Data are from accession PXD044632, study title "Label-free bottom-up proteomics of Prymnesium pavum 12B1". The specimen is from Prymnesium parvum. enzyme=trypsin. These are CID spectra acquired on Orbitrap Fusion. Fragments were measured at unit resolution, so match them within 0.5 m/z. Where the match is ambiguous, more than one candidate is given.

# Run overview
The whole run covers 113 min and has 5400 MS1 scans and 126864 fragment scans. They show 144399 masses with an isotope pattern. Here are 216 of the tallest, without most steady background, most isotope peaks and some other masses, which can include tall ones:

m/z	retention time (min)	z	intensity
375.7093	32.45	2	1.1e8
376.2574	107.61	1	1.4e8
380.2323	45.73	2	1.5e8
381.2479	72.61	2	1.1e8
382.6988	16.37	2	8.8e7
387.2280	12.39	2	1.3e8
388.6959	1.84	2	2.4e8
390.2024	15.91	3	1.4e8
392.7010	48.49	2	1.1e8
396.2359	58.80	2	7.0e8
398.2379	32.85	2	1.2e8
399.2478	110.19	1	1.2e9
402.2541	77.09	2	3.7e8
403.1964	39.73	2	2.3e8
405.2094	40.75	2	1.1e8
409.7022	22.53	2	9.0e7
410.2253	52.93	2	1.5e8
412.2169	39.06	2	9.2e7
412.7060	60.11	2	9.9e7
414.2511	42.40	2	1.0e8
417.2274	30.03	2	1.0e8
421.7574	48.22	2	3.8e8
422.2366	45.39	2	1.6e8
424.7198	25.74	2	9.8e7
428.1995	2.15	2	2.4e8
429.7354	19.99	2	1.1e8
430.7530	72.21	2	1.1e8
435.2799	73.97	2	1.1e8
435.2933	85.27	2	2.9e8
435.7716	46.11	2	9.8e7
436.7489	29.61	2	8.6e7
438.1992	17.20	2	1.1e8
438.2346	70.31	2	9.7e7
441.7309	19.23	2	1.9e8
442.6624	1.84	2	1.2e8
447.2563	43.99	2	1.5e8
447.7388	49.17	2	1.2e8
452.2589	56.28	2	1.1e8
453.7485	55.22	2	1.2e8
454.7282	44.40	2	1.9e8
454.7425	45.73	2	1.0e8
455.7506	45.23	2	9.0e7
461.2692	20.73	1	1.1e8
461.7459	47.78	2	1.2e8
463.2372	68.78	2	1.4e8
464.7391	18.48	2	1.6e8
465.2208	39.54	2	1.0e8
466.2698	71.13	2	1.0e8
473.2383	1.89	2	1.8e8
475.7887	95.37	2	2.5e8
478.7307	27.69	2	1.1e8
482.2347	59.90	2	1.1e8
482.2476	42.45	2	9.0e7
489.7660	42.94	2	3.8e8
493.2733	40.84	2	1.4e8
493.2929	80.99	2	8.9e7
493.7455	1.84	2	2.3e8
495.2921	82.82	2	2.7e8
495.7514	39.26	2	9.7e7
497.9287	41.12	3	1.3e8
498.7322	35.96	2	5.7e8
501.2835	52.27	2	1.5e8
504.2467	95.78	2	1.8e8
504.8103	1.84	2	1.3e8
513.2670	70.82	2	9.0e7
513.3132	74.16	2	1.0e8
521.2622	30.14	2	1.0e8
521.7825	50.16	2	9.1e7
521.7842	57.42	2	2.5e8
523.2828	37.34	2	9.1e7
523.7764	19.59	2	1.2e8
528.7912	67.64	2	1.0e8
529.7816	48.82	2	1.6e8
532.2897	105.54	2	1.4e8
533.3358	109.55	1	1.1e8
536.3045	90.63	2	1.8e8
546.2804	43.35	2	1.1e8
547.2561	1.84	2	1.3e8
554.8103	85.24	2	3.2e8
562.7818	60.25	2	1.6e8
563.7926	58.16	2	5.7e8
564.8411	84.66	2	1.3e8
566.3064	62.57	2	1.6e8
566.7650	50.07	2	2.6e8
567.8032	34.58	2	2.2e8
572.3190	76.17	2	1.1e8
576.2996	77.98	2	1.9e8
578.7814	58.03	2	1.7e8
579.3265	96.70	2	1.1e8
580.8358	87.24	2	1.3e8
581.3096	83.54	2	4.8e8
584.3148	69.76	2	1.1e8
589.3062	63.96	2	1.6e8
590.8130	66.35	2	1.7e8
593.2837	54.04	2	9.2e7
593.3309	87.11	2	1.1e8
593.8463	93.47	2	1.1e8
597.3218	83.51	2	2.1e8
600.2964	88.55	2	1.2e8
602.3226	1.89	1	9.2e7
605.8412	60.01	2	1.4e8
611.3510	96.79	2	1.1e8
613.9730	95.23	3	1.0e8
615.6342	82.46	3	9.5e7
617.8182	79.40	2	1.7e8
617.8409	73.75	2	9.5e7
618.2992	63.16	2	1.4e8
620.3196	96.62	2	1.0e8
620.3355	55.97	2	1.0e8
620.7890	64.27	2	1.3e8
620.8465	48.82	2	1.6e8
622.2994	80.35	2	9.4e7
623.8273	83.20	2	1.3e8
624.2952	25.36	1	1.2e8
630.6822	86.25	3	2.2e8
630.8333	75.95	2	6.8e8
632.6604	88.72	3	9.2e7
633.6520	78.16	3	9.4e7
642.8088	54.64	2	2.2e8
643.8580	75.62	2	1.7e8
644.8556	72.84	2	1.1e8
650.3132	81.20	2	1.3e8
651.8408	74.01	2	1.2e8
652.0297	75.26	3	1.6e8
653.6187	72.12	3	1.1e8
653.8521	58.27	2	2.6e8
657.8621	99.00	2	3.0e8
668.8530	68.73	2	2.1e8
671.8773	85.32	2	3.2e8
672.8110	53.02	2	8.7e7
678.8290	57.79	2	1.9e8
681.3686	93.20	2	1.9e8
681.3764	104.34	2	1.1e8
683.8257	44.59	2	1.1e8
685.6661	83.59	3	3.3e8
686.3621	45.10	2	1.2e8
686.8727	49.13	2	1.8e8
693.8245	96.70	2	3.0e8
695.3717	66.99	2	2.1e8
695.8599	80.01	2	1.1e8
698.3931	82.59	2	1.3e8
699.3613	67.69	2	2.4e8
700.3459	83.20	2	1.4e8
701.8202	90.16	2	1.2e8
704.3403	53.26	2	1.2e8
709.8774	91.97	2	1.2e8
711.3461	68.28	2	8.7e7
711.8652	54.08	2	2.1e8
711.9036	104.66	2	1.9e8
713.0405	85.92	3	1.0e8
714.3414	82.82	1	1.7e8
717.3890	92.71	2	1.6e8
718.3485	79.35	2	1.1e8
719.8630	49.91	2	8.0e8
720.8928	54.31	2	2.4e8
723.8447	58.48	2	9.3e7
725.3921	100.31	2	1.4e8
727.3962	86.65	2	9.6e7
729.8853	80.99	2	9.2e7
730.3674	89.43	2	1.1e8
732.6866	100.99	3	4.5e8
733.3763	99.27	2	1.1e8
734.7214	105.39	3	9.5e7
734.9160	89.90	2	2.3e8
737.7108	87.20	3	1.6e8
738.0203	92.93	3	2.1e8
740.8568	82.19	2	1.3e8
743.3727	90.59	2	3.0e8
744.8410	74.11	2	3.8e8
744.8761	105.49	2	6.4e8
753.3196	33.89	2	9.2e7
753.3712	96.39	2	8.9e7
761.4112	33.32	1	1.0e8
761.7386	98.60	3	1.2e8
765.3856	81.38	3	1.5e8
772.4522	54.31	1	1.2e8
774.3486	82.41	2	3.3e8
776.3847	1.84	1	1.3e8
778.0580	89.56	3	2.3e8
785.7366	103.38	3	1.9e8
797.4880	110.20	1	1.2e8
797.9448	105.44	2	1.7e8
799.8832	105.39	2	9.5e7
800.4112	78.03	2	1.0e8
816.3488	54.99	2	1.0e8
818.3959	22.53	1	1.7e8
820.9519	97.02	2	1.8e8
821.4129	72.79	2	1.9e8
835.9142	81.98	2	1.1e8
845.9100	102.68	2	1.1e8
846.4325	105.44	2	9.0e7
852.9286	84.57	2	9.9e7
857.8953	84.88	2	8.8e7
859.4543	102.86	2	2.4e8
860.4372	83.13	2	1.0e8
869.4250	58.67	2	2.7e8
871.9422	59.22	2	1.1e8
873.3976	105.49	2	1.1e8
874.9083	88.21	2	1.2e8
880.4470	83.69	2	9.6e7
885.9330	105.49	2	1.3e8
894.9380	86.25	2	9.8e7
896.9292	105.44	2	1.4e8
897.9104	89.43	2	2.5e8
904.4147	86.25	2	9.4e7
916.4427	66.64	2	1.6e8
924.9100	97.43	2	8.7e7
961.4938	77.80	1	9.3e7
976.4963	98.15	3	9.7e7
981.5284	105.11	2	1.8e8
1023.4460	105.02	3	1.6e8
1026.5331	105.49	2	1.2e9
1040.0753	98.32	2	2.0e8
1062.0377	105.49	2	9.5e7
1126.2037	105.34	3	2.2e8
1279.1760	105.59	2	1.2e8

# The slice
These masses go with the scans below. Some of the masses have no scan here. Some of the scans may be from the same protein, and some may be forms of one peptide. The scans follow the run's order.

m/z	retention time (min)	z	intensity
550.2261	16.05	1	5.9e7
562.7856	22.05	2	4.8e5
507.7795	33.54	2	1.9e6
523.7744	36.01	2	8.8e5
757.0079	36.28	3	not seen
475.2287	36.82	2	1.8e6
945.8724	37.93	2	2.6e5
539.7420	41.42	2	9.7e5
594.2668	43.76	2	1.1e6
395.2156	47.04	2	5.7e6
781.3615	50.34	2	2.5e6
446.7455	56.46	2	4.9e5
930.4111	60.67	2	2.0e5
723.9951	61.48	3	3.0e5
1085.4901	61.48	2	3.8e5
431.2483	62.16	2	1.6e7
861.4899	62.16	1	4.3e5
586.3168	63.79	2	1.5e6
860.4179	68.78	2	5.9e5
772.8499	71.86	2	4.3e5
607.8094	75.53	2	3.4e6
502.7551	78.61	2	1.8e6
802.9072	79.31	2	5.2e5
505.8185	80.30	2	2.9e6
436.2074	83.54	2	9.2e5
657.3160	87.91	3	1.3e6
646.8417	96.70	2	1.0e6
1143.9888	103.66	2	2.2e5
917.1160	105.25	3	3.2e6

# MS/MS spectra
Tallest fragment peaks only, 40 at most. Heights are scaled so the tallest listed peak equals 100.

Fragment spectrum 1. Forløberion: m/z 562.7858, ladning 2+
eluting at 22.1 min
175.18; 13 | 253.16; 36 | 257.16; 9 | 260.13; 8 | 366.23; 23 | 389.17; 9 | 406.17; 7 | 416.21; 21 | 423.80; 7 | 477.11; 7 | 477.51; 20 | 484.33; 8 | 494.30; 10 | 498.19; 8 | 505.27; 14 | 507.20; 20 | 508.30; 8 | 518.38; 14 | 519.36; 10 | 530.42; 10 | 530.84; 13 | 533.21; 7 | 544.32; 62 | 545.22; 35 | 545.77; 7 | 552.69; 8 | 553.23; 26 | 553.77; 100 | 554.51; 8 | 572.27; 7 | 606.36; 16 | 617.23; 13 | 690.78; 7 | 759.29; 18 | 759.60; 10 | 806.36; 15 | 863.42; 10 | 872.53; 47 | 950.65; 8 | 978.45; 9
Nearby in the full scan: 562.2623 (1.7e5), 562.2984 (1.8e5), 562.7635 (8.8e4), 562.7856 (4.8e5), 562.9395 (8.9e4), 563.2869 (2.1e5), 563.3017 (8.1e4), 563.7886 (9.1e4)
Proposed peptide: DHLQQQLDK (0.99)
Fragment assignments:
759.29 → y6
872.53 → y7
505.27 → y8^2+
253.16 → b2
366.23 → b3
494.30 → b4
863.42 → b7
978.45 → b8
477.11 → b4-17
553.77 → parent-18^2+

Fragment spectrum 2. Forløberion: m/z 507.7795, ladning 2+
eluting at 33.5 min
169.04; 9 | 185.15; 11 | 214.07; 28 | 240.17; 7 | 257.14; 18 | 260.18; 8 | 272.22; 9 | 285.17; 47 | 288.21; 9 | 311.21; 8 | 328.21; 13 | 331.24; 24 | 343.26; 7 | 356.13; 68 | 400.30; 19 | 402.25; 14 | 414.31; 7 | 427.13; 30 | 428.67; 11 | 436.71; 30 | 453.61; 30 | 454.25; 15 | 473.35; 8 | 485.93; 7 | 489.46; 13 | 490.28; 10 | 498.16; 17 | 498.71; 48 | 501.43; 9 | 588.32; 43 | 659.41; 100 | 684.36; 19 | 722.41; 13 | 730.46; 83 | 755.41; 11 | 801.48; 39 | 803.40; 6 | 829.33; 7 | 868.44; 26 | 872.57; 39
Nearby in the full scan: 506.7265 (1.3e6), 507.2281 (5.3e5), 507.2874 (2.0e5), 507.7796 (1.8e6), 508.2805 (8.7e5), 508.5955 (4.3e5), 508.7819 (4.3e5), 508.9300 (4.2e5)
Proposed peptide: AAAAAADAAALK (0.99)
Fragment assignments:
260.18 → y2
331.24 → y3
402.25 → y4
473.35 → y5
588.32 → y6
659.41 → y7
730.46 → y8
801.48 → y9
872.57 → y10
436.71 → y10^2+
214.07 → b3
285.17 → b4
356.13 → b5
427.13 → b6
684.36 → b9
755.41 → b10
868.44 → b11
257.14 → a4
328.21 → a5
498.71 → parent-18^2+

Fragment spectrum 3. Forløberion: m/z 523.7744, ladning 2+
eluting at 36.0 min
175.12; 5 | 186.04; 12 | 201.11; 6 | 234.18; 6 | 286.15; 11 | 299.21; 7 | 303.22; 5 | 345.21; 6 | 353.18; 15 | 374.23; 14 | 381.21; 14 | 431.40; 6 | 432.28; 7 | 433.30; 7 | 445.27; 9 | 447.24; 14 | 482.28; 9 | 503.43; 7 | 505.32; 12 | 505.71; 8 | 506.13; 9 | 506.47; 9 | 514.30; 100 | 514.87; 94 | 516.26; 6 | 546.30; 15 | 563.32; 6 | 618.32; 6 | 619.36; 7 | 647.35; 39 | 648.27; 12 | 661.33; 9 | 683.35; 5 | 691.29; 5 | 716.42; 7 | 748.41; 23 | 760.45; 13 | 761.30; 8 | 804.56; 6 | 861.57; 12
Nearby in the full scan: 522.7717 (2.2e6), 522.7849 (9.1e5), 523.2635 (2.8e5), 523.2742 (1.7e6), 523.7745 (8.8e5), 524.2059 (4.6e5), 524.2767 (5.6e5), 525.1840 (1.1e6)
Proposed peptide: ANLSEANLSK (0.95)
Fragment assignments:
234.18 → y2
661.33 → y6
748.41 → y7
861.57 → y8
431.40 → y8^2+
186.04 → b2
299.21 → b3
683.35 → b7-17
514.87 → parent-18^2+

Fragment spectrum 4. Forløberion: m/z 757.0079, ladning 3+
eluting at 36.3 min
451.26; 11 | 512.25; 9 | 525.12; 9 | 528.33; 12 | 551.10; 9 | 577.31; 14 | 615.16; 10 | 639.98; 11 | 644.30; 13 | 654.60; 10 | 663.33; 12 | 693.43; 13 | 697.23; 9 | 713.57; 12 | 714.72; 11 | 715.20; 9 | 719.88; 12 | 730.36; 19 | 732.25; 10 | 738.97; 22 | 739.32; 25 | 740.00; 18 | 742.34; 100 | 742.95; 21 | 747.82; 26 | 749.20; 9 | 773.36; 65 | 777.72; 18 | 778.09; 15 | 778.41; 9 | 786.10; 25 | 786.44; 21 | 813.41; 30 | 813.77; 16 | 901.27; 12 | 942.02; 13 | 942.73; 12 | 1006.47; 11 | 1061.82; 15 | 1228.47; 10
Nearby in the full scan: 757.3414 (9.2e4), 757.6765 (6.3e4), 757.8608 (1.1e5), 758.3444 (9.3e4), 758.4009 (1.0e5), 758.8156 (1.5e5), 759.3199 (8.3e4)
Proposed peptide: GAEEQEAAPREEAQPEDEGVK (0.99)
Fragment assignments:
773.36 → y7
901.27 → y8
451.26 → y8^2+
742.34 → y13^2+
777.72 → y14^2+
813.41 → y15^2+
942.02 → y17^2+
1006.47 → y18^2+
644.30 → b6
715.20 → b7
786.44 → b8
749.20 → b14^2+
697.23 → b7-18

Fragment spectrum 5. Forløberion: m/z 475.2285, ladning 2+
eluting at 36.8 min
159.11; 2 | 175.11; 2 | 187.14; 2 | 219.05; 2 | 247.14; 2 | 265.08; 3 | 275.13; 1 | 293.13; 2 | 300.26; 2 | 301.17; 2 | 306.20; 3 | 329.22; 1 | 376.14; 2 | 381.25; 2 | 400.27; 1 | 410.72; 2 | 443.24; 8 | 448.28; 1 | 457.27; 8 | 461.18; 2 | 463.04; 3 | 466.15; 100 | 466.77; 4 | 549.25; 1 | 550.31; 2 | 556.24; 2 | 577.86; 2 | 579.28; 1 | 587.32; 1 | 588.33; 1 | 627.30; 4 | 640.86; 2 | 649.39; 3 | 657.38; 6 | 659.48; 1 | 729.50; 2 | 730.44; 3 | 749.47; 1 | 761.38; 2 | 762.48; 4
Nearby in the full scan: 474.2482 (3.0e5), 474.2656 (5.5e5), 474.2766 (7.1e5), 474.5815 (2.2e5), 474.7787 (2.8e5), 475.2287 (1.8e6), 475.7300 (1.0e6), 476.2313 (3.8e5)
Proposed peptide: no peptide assigned

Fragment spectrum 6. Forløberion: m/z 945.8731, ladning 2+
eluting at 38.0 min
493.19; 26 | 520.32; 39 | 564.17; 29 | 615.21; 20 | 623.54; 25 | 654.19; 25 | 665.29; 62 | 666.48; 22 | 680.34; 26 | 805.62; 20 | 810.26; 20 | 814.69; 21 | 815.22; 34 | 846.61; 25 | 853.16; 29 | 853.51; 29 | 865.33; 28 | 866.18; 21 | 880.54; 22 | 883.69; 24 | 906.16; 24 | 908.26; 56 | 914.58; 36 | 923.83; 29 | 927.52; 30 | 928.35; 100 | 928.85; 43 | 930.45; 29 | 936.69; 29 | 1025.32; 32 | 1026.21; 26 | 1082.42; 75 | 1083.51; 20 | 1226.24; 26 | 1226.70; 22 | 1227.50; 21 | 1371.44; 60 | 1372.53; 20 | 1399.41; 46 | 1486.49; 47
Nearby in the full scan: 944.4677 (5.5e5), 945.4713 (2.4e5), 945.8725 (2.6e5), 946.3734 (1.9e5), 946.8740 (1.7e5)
Proposed peptide: VYAADC(cam)EGC(cam)AETAGDSSK (0.99)
Fragment assignments:
493.19 → y5
564.17 → y6
665.29 → y7
865.33 → y9
1025.32 → y10
1082.42 → y11
1371.44 → y13
1486.49 → y14
815.22 → y16^2+
520.32 → b5
680.34 → b6
936.69 → parent-18^2+
666.48 → y7 iso1
1026.21 → y10 iso1
1083.51 → y11 iso1
1372.53 → y13 iso1

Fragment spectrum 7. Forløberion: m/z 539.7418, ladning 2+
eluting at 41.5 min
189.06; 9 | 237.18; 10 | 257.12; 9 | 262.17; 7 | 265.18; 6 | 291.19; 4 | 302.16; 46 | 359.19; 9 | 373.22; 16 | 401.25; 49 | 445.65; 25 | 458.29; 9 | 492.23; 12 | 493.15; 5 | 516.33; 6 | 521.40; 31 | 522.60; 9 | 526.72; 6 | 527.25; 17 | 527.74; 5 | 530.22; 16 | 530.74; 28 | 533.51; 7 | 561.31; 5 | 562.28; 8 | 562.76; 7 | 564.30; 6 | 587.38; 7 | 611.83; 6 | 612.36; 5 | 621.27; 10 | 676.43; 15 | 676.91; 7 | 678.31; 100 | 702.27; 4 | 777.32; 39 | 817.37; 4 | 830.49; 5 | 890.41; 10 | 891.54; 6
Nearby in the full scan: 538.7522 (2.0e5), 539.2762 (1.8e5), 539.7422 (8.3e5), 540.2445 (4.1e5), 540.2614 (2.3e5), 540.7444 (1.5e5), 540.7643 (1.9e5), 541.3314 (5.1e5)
Proposed peptide: GMLVGEDDSR (0.99)
Fragment assignments:
262.17 → y2
492.23 → y4
621.27 → y5
678.31 → y6
777.32 → y7
890.41 → y8
445.65 → y8^2+
189.06 → b2
302.16 → b3
401.25 → b4
458.29 → b5
587.38 → b6
702.27 → b7
817.37 → b8
359.19 → y3-18
373.22 → a4
530.74 → parent-18^2+
493.15 → y4 iso1
891.54 → y8 iso1

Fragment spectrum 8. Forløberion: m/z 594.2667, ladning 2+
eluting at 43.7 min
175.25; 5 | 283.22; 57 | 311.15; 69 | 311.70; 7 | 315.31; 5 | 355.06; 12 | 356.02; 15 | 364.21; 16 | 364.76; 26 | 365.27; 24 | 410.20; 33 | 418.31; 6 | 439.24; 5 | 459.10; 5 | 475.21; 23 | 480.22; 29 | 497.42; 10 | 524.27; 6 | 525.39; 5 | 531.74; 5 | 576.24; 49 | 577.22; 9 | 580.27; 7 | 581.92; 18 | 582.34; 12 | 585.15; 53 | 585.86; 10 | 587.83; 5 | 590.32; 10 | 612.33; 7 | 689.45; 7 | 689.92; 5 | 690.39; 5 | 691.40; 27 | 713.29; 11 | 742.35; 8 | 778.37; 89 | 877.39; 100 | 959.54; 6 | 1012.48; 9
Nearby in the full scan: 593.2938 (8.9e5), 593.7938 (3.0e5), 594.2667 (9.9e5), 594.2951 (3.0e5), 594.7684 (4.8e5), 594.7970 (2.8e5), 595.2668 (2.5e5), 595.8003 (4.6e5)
Proposed peptide: YFVSTDGGGER (0.99)
Fragment assignments:
175.25 → y1
418.31 → y4
475.21 → y5
590.32 → y6
691.40 → y7
778.37 → y8
877.39 → y9
439.24 → y9^2+
311.15 → b2
410.20 → b3
497.42 → b4
713.29 → b6
480.22 → b4-17
580.27 → b5-18
283.22 → a2
742.35 → a7
585.15 → parent-18^2+

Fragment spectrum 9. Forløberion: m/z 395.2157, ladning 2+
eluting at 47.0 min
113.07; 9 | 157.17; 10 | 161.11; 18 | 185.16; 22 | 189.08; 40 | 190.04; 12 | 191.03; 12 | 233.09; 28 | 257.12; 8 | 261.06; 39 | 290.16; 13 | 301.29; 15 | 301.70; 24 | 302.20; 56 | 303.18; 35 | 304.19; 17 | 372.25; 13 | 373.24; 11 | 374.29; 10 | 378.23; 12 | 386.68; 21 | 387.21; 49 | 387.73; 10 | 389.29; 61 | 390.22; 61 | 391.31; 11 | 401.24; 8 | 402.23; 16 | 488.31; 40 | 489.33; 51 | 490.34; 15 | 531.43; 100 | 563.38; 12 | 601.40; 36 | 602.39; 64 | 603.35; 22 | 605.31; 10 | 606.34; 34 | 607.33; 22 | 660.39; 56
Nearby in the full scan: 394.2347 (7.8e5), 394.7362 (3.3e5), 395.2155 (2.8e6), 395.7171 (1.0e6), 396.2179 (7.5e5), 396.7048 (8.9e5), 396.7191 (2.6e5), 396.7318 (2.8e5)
Proposed peptide: unidentified

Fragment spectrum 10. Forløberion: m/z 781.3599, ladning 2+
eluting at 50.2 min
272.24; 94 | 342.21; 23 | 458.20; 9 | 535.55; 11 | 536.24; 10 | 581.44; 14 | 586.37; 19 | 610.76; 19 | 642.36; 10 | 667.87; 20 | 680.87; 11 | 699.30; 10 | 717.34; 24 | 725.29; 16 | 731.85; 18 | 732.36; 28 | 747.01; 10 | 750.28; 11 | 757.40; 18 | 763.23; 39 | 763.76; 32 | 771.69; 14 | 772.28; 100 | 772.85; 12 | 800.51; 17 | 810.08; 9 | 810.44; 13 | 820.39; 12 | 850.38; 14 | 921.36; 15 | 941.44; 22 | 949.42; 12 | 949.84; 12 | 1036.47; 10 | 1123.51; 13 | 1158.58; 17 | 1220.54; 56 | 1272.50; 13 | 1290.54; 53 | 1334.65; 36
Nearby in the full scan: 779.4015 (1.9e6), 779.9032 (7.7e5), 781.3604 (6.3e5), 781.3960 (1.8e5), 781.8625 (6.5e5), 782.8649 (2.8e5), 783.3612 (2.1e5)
Proposed peptide: QVNPSDTSFQADPR (0.99)
Fragment assignments:
272.24 → y2
458.20 → y4
586.37 → y5
820.39 → y7
921.36 → y8
1036.47 → y9
1123.51 → y10
1220.54 → y11
610.76 → y11^2+
1334.65 → y12
667.87 → y12^2+
717.34 → y13^2+
342.21 → b3
1290.54 → b12
725.29 → b7-17
1158.58 → b11-17
1272.50 → b12-18
772.28 → parent-18^2+

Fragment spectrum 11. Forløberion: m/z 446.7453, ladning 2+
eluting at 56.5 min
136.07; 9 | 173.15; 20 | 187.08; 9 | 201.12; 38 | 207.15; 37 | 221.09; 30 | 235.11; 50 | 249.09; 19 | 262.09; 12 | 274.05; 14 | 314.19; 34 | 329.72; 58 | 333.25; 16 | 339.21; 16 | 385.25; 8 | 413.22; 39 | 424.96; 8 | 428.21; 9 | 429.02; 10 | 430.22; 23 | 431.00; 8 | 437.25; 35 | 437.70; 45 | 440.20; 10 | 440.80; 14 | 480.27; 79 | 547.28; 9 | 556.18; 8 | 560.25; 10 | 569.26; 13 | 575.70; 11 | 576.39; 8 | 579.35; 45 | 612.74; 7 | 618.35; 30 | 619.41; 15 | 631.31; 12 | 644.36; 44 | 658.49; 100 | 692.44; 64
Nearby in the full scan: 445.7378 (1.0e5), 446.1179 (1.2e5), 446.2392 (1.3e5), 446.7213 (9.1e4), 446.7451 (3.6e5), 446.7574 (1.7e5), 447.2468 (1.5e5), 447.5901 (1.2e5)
Proposed peptide: AELVFASR (0.99)
Fragment assignments:
262.09 → y2
333.25 → y3
480.27 → y4
579.35 → y5
692.44 → y6
201.12 → b2
314.19 → b3
413.22 → b4
560.25 → b5
631.31 → b6
173.15 → a2
385.25 → a4
437.70 → parent-18^2+

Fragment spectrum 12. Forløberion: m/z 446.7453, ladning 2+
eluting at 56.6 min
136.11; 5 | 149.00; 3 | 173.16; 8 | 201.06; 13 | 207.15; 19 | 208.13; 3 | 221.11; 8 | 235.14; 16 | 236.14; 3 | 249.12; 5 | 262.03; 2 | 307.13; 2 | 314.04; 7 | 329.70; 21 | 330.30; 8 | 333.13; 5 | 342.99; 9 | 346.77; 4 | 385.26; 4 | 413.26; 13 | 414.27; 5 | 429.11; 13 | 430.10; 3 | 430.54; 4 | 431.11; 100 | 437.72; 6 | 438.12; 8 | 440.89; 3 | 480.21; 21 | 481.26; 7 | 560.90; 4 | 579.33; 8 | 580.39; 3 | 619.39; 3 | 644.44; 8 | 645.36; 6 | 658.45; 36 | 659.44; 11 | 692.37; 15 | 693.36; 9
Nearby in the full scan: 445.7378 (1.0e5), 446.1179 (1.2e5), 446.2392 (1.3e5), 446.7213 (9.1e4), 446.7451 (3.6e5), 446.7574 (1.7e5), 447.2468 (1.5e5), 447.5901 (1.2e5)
Same precursor as scan 11 and at about the same time. Shared peaks include scan 11's b2, b3, b4, y2, y3, y4, y5 and y6.
Proposed peptide: AELVFASR (0.99)
Fragment assignments:
262.03 → y2
333.13 → y3
480.21 → y4
579.33 → y5
692.37 → y6
346.77 → y6^2+
201.06 → b2
314.04 → b3
413.26 → b4
173.16 → a2
385.26 → a4
437.72 → parent-18^2+
414.27 → b4 iso1
481.26 → y4 iso1
580.39 → y5 iso1

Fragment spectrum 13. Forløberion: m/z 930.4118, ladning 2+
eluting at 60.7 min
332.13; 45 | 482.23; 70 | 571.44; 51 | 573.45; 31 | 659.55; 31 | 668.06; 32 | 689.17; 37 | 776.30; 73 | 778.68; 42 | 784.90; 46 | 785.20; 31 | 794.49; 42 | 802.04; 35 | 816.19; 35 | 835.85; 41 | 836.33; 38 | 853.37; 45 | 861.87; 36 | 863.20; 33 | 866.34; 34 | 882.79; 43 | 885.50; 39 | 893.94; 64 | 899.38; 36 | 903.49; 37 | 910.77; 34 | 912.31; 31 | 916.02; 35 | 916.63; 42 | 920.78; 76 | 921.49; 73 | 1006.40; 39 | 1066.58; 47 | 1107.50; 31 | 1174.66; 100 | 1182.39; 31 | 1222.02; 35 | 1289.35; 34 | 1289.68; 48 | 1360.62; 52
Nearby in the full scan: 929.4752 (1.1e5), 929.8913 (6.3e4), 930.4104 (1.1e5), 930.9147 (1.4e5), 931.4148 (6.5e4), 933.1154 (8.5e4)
Proposed peptide: (ac)-ADASIADPATESNDQGGAK (0.90)
Fragment assignments:
332.13 → y4
689.17 → y7
776.30 → y8
1006.40 → y10
1174.66 → y12
1289.68 → y13
1360.62 → y14
571.44 → b6
482.23 → b5-18
921.49 → parent-18^2+

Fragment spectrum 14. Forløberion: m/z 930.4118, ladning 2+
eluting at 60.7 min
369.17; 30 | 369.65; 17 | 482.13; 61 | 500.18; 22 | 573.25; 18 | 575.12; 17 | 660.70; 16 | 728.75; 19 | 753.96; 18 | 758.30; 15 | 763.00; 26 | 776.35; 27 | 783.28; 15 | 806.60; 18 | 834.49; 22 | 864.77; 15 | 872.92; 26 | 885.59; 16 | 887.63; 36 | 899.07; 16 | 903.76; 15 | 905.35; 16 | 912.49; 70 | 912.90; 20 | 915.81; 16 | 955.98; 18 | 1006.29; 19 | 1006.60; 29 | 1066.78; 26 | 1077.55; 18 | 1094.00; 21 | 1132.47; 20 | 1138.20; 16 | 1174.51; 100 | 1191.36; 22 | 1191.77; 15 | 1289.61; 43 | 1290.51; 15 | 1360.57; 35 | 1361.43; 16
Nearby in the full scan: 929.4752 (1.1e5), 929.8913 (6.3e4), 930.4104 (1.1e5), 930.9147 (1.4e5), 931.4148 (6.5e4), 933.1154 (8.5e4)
Same precursor as scan 13 and at about the same time. Recurring here: scan 13's y8, y10, y12, y13 and y14.
Proposed peptide: (ac)-ADASIADPATESNDQGGAK (0.90)
Fragment assignments:
575.12 → y6
776.35 → y8
905.35 → y9
1006.60 → y10
1077.55 → y11
1174.51 → y12
1289.61 → y13
1360.57 → y14
500.18 → b5
783.28 → b8
758.30 → y8-18
369.17 → b4-18
482.13 → b5-18
1290.51 → y13 iso1
1361.43 → y14 iso1

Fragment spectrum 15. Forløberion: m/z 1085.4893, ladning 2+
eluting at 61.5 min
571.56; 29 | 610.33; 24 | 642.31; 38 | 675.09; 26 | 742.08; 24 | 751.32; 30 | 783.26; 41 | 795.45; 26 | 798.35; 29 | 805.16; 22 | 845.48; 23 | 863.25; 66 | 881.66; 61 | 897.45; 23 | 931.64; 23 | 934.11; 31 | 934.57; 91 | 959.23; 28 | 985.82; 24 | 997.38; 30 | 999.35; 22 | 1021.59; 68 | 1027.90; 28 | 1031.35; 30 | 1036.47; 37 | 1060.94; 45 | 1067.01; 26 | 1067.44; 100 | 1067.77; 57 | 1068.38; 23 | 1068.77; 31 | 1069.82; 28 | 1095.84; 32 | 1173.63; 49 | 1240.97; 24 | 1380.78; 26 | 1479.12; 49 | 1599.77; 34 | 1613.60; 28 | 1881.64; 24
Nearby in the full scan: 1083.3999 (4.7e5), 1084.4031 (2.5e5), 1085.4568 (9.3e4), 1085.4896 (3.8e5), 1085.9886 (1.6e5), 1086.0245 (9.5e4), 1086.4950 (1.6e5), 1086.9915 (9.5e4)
Proposed peptide: IAAGEDPEDVNQSMAAGPGANR (0.90)
Fragment assignments:
571.56 → y6
642.31 → y7
931.64 → y10
1173.63 → y12
1613.60 → y16
783.26 → b8
997.38 → b10
1599.77 → b16
1881.64 → b20
798.35 → y16-18^2+

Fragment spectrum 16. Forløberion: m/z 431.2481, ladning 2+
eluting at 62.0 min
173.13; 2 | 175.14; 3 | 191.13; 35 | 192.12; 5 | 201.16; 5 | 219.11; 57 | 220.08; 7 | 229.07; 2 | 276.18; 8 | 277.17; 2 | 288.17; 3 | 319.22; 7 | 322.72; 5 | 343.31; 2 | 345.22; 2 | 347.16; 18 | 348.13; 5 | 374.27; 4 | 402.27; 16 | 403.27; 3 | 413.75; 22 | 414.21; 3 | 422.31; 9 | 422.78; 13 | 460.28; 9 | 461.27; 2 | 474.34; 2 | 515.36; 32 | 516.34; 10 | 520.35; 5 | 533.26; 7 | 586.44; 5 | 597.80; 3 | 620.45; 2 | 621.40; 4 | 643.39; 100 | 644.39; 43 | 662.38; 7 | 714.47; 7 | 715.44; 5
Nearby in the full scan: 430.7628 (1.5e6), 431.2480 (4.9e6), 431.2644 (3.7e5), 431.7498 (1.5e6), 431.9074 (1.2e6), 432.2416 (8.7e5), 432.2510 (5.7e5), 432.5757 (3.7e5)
Proposed peptide: FAGALNLR (0.99)
Fragment assignments:
175.14 → y1
288.17 → y2
402.27 → y3
515.36 → y4
586.44 → y5
643.39 → y6
714.47 → y7
219.11 → b2
276.18 → b3
347.16 → b4
460.28 → b5
201.16 → b2-18
191.13 → a2
319.22 → a4
422.31 → parent-18^2+
403.27 → y3 iso1
461.27 → b5 iso1
516.34 → y4 iso1
644.39 → y6 iso1

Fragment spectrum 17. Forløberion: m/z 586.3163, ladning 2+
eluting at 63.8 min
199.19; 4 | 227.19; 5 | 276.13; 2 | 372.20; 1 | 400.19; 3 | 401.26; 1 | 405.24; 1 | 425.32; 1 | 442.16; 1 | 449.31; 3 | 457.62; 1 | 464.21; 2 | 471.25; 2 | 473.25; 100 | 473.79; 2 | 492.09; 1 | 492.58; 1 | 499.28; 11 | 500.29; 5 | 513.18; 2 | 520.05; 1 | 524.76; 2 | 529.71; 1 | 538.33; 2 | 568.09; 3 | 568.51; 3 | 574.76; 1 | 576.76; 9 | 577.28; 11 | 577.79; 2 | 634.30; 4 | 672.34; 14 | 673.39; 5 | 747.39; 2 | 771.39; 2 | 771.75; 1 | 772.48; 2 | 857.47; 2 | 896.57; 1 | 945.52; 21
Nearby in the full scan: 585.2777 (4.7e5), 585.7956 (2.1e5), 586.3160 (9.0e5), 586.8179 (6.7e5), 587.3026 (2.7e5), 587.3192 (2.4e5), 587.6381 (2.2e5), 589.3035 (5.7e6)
Proposed peptide: LLPTLNDETR (0.99)
Fragment assignments:
276.13 → y2
405.24 → y3
634.30 → y5
945.52 → y8
473.25 → y8^2+
227.19 → b2
538.33 → b5
199.19 → a2
577.28 → parent-18^2+

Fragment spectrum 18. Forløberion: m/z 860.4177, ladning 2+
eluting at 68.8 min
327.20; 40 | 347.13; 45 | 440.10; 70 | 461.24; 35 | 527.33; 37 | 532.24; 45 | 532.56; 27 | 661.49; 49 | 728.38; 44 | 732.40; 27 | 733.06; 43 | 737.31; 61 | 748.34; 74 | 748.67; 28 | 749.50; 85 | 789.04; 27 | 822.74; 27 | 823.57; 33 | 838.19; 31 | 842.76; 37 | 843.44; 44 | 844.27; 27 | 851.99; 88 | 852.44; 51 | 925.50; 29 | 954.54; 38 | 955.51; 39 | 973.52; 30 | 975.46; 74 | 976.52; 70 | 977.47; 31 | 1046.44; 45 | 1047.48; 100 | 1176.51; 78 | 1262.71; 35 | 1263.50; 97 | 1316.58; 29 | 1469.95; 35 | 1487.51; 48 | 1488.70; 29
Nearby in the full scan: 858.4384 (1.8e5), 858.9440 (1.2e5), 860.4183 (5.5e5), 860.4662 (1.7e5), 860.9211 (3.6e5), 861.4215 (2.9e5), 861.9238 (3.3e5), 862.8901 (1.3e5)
Proposed peptide: ETNLSEANLSEANLSK (0.99)
Fragment assignments:
347.13 → y3
461.24 → y4
532.24 → y5
661.49 → y6
748.34 → y7
975.46 → y9
1046.44 → y10
1262.71 → y12
440.10 → b4-18

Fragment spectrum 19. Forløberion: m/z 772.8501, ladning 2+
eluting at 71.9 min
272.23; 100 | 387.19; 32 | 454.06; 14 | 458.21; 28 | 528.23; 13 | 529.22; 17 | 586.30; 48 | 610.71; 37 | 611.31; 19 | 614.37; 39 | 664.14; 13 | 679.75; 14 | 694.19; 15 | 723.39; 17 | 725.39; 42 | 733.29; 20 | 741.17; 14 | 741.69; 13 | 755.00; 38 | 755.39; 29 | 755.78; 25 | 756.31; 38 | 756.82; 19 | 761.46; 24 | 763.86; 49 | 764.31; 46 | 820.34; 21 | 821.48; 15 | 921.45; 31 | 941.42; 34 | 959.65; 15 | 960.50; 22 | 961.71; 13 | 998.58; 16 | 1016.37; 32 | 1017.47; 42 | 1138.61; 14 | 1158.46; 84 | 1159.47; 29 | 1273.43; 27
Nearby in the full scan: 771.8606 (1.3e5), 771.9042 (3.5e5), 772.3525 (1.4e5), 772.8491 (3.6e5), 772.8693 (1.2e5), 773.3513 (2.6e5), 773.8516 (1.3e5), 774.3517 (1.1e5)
Compared with scan 10, this peptide measures about 17.02 Da lighter. The peaks in common include scan 10's y2, y4, y5, y7, y8 and y11^2+. Shifted by that mass: that scan's b12 to 1273.43.
Proposed peptide: (pyro)-QVNPSDTSFQADPR (0.99)
Fragment assignments:
272.23 → y2
387.19 → y3
458.21 → y4
586.30 → y5
733.29 → y6
820.34 → y7
921.45 → y8
610.71 → y11^2+
725.39 → b7
1158.46 → b11
1273.43 → b12
941.42 → b9-18
763.86 → parent-18^2+
1159.47 → b11 iso1

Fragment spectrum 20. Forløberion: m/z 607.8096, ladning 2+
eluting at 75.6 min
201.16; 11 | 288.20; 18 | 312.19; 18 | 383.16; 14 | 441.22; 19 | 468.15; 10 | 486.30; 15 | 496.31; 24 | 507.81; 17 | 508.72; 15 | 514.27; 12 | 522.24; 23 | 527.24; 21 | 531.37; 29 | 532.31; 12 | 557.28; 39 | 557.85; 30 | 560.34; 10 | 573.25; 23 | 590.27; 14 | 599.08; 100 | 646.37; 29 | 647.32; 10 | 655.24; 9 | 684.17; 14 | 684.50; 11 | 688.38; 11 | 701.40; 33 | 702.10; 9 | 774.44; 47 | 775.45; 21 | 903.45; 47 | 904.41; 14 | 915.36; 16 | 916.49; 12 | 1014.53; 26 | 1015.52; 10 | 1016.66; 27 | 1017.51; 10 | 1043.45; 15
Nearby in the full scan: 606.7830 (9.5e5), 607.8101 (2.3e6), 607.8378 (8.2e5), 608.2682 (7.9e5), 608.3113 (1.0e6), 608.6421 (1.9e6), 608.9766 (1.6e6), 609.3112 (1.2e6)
Proposed peptide: TPLEQDGWIR (0.99)
Fragment assignments:
288.20 → y2
531.37 → y4
646.37 → y5
774.44 → y6
903.45 → y7
1016.66 → y8
557.28 → y9^2+
312.19 → b3
441.22 → b4
514.27 → y4-17
599.08 → parent-18^2+
532.31 → y4 iso1
647.32 → y5 iso1
775.45 → y6 iso1
904.41 → y7 iso1
1017.51 → y8 iso1

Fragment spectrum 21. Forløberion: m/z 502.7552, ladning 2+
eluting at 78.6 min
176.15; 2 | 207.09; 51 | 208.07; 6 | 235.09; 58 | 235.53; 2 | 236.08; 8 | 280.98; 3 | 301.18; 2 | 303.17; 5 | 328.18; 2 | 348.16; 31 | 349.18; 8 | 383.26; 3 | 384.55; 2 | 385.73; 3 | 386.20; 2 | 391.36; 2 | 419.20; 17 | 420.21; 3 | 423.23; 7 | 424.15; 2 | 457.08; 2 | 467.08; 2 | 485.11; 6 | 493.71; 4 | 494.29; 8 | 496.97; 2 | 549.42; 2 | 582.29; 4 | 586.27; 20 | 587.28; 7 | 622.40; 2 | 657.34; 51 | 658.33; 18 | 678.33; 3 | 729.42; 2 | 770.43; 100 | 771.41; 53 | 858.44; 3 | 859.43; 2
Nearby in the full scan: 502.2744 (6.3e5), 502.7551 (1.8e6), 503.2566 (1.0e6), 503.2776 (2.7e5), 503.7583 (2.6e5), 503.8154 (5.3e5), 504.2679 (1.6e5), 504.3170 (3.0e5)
Proposed peptide: AYLAYFEK (0.99)
Fragment assignments:
423.23 → y3
586.27 → y4
657.34 → y5
770.43 → y6
385.73 → y6^2+
235.09 → b2
348.16 → b3
419.20 → b4
582.29 → b5
729.42 → b6
858.44 → b7
207.09 → a2
493.71 → parent-18^2+
420.21 → b4 iso1
424.15 → y3 iso1
587.28 → y4 iso1
658.33 → y5 iso1
771.41 → y6 iso1

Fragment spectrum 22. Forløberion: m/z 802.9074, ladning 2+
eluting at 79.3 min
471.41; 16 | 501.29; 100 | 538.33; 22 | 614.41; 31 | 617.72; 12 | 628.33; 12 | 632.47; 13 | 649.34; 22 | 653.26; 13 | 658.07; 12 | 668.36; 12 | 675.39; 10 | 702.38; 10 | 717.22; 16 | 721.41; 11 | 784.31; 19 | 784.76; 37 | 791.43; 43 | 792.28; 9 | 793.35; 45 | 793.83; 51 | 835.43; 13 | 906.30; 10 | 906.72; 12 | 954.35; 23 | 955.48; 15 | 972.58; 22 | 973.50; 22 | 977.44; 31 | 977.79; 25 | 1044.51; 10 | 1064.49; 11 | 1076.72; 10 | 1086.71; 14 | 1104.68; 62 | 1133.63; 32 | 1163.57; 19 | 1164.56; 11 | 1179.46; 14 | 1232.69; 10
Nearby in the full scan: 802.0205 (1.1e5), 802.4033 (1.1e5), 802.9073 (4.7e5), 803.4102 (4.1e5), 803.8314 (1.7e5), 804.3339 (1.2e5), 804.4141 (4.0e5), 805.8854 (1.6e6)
Proposed peptide: ADGEVGVYTVLPEQK (0.99)
Fragment assignments:
501.29 → y4
614.41 → y5
977.44 → y8
1076.72 → y9
1133.63 → y10
1232.69 → y11
628.33 → b7
791.43 → b8
1104.68 → b11
793.83 → parent-18^2+
792.28 → b8 iso1

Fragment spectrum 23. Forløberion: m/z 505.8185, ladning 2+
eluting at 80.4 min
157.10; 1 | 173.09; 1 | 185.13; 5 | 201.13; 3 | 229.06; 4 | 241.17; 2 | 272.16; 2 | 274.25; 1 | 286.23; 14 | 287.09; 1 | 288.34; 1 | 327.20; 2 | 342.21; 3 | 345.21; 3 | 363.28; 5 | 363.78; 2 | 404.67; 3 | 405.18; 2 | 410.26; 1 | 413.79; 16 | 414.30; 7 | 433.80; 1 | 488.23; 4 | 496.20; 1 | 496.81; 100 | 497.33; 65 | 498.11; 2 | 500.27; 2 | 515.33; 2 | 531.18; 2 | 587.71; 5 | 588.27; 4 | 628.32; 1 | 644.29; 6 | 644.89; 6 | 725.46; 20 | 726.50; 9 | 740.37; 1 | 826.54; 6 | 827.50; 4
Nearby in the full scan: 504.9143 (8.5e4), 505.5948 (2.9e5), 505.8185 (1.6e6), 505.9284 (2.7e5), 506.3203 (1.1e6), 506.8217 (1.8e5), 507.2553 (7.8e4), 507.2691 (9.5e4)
Proposed peptide: LATPLGLAVR (0.99)
Fragment assignments:
345.21 → y3
515.33 → y5
725.46 → y7
363.28 → y7^2+
826.54 → y8
413.79 → y8^2+
185.13 → b2
286.23 → b3
496.81 → parent-18^2+
726.50 → y7 iso1
827.50 → y8 iso1

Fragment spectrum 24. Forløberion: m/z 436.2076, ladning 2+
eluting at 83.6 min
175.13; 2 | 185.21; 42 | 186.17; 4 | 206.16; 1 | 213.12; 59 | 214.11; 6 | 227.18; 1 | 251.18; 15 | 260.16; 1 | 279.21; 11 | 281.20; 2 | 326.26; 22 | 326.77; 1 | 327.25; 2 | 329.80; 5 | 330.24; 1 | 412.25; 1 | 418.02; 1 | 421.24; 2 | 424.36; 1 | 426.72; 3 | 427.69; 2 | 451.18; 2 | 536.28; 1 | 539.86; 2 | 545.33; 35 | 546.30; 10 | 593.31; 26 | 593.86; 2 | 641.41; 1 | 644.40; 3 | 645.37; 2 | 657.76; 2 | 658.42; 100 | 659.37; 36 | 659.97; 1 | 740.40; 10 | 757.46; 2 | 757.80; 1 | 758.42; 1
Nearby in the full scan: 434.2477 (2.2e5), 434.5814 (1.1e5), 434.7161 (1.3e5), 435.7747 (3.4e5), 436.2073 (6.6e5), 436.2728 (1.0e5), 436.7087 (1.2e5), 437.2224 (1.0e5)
Proposed peptide: MFGDVFR (0.90)
Fragment assignments:
421.24 → y3
593.31 → y5
740.40 → y6
279.21 → b2
251.18 → a2

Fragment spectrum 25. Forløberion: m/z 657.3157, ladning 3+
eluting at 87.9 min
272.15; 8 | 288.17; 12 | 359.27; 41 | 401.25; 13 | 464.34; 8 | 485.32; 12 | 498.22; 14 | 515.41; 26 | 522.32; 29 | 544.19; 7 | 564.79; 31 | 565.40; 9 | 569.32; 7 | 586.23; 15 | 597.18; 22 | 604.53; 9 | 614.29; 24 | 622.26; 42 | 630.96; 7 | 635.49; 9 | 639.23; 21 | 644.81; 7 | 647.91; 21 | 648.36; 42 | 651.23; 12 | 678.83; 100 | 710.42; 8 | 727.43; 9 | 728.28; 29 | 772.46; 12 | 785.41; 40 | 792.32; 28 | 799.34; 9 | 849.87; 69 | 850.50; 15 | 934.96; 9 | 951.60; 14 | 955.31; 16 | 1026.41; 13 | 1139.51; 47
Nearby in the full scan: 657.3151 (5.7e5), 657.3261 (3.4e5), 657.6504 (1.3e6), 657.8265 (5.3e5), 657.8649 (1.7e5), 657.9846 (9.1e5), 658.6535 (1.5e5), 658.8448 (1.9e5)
Proposed peptide: TGLENVITC(cam)RPEDFYR (0.90)
Fragment assignments:
485.32 → y3
622.26 → y9^2+
678.83 → y10^2+
728.28 → y11^2+
785.41 → y12^2+
849.87 → y13^2+
934.96 → y15^2+
272.15 → b3
401.25 → b4
515.41 → b5
614.29 → b6
727.43 → b7
498.22 → b5-17
710.42 → b7-17

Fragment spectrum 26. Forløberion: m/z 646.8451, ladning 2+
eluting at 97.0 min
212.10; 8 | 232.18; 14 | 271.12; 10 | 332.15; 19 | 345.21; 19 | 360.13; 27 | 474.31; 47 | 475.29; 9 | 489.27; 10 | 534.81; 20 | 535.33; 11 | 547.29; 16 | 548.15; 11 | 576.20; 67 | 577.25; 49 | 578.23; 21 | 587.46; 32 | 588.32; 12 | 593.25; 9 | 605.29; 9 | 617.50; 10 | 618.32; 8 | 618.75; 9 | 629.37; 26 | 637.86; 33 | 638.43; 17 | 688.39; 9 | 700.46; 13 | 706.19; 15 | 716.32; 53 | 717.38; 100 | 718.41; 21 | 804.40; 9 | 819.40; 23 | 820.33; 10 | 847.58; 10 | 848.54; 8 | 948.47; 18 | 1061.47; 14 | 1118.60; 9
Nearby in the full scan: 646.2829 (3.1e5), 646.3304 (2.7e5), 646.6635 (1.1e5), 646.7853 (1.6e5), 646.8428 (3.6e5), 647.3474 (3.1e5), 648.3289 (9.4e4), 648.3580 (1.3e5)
Proposed peptide: AASDTFLLEIGR (0.99)
Fragment assignments:
232.18 → y2
474.31 → y4
587.46 → y5
700.46 → y6
847.58 → y7
593.25 → b6
819.40 → b8
1061.47 → b10
1118.60 → b11
212.10 → b3-18
688.39 → b7-18
345.21 → y3 or b4
948.47 → b9 or y8
637.86 → parent-18^2+
475.29 → y4 iso1
588.32 → y5 iso1
820.33 → b8 iso1

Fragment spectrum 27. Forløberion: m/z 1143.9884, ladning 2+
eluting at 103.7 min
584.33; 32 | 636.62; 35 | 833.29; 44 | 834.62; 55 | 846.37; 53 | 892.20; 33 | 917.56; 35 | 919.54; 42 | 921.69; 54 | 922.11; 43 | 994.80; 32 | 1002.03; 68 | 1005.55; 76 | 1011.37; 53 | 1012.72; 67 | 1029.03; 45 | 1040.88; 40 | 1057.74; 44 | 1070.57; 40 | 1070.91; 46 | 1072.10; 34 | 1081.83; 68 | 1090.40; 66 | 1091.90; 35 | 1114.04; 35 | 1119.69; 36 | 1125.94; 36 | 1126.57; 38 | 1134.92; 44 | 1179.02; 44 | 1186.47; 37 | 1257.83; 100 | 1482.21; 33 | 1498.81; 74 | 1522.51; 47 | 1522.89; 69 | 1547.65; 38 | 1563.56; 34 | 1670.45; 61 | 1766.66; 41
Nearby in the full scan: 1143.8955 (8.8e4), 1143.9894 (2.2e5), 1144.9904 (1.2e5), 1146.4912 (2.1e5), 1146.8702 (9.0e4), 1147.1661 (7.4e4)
Proposed peptide: EASSFDQPLDWDTSSVTDMR (0.60)
Fragment assignments:
1011.37 → y9
1522.89 → y13
1090.40 → b10
1134.92 → parent-18^2+

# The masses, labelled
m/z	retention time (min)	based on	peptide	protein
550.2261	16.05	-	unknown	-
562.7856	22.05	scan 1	DHLQQQLDK	Ras-related GTP-binding protein (A0AB34IQE8)
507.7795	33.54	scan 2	AAAAAADAAALK	FAD-binding domain-containing protein (A0AB34IBZ7)
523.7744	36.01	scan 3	ANLSEANLSK	Pentapeptide repeat-containing protein (A0AB34I795)
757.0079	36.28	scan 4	GAEEQEAAPREEAQPEDEGVK	Bms1-type G domain-containing protein (A0AB34I7B0)
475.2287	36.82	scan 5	unknown	-
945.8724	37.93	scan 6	VYAADC(cam)EGC(cam)AETAGDSSK	Pirin (A0AB34K2E7)
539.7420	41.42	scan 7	GMLVGEDDSR	FAD-binding domain-containing protein (A0AB34IBZ7)
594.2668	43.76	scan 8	YFVSTDGGGER	FAD-binding domain-containing protein (A0AB34IBZ7)
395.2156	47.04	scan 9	unknown	-
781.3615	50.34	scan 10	QVNPSDTSFQADPR	Hemerythrin-like domain-containing protein (A0AB34IKY2)
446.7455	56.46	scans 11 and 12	AELVFASR	Pirin (A0AB34K2E7)
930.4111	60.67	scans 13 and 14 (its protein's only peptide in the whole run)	(ac)-ADASIADPATESNDQGGAK	Uncharacterized protein (A0AB34JMN1) (rests on one peptide)
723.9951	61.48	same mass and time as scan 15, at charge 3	IAAGEDPEDVNQSMAAGPGANR	Signal recognition particle SRP54 subunit M-domain domain-containing protein (A0AB34ICQ4)
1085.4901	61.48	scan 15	IAAGEDPEDVNQSMAAGPGANR	Signal recognition particle SRP54 subunit M-domain domain-containing protein (A0AB34ICQ4)
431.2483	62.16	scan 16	FAGALNLR	Pentapeptide repeat-containing protein (A0AB34I795)
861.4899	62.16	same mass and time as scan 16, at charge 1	FAGALNLR	Pentapeptide repeat-containing protein (A0AB34I795)
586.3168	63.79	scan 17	LLPTLNDETR	NEDD8-activating enzyme E1 regulatory subunit (A0AB34IGT7)
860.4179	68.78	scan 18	ETNLSEANLSEANLSK	Pentapeptide repeat-containing protein (A0AB34I795)
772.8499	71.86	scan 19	(pyro)-QVNPSDTSFQADPR	Hemerythrin-like domain-containing protein (A0AB34IKY2)
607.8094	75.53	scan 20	TPLEQDGWIR	Hemerythrin-like domain-containing protein (A0AB34IKY2)
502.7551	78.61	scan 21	AYLAYFEK	SSD domain-containing protein (A0AB34IXM0)
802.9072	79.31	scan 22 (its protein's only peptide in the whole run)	ADGEVGVYTVLPEQK	Carbohydrate kinase PfkB domain-containing protein (A0AB34IBU1) (rests on one peptide)
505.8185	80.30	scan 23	LATPLGLAVR	Ras-related GTP-binding protein (A0AB34IQE8)
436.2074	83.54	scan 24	MFGDVFR	Signal recognition particle SRP54 subunit M-domain domain-containing protein (A0AB34ICQ4)
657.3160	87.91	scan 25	TGLENVITC(cam)RPEDFYR	SSD domain-containing protein (A0AB34IXM0)
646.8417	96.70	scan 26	AASDTFLLEIGR	SSD domain-containing protein (A0AB34IXM0)
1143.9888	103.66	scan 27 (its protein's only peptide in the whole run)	EASSFDQPLDWDTSSVTDMR (uncertain)	BspA family leucine-rich repeat surface protein (A0AB34IG95), if the peptide is right (rests on one peptide)
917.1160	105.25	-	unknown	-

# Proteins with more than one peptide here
- Scans 1 and 23: 2 peptides of Ras-related GTP-binding protein (AB1Y20_012137, A0AB34IQE8). These scans cover residues 146-155 and 182-190 of its 333 residues.
- Scans 2, 7 and 8: 3 peptides of FAD-binding domain-containing protein (AB1Y20_014812, A0AB34IBZ7). These scans cover residues 101-122 and 400-410 of its 607 residues.
- Scans 3, 16 and 18: 3 peptides of Pentapeptide repeat-containing protein (AB1Y20_017195, A0AB34I795). These scans cover residues 7-14 and 626-641 of its 811 residues.
- Scans 6, 11 and 12: 2 peptides of Pirin (AB1Y20_015391, A0AB34K2E7). These scans cover residues 116-133 and 196-203 of its 503 residues.
- Scans 10, 19 and 20: 2 peptides of Hemerythrin-like domain-containing protein (AB1Y20_012473, A0AB34IKY2). These scans cover residues 45-58 and 69-78 of its 296 residues.
- Scans 15 and 24: 2 peptides of Signal recognition particle SRP54 subunit M-domain domain-containing protein (AB1Y20_016434, A0AB34ICQ4). These scans cover residues 52-58 and 209-230 of its 246 residues.
- Scans 21, 25 and 26: 3 peptides of SSD domain-containing protein (AB1Y20_007682, A0AB34IXM0). These scans cover residues 677-684, 863-874 and 1236-1251 of its 1558 residues.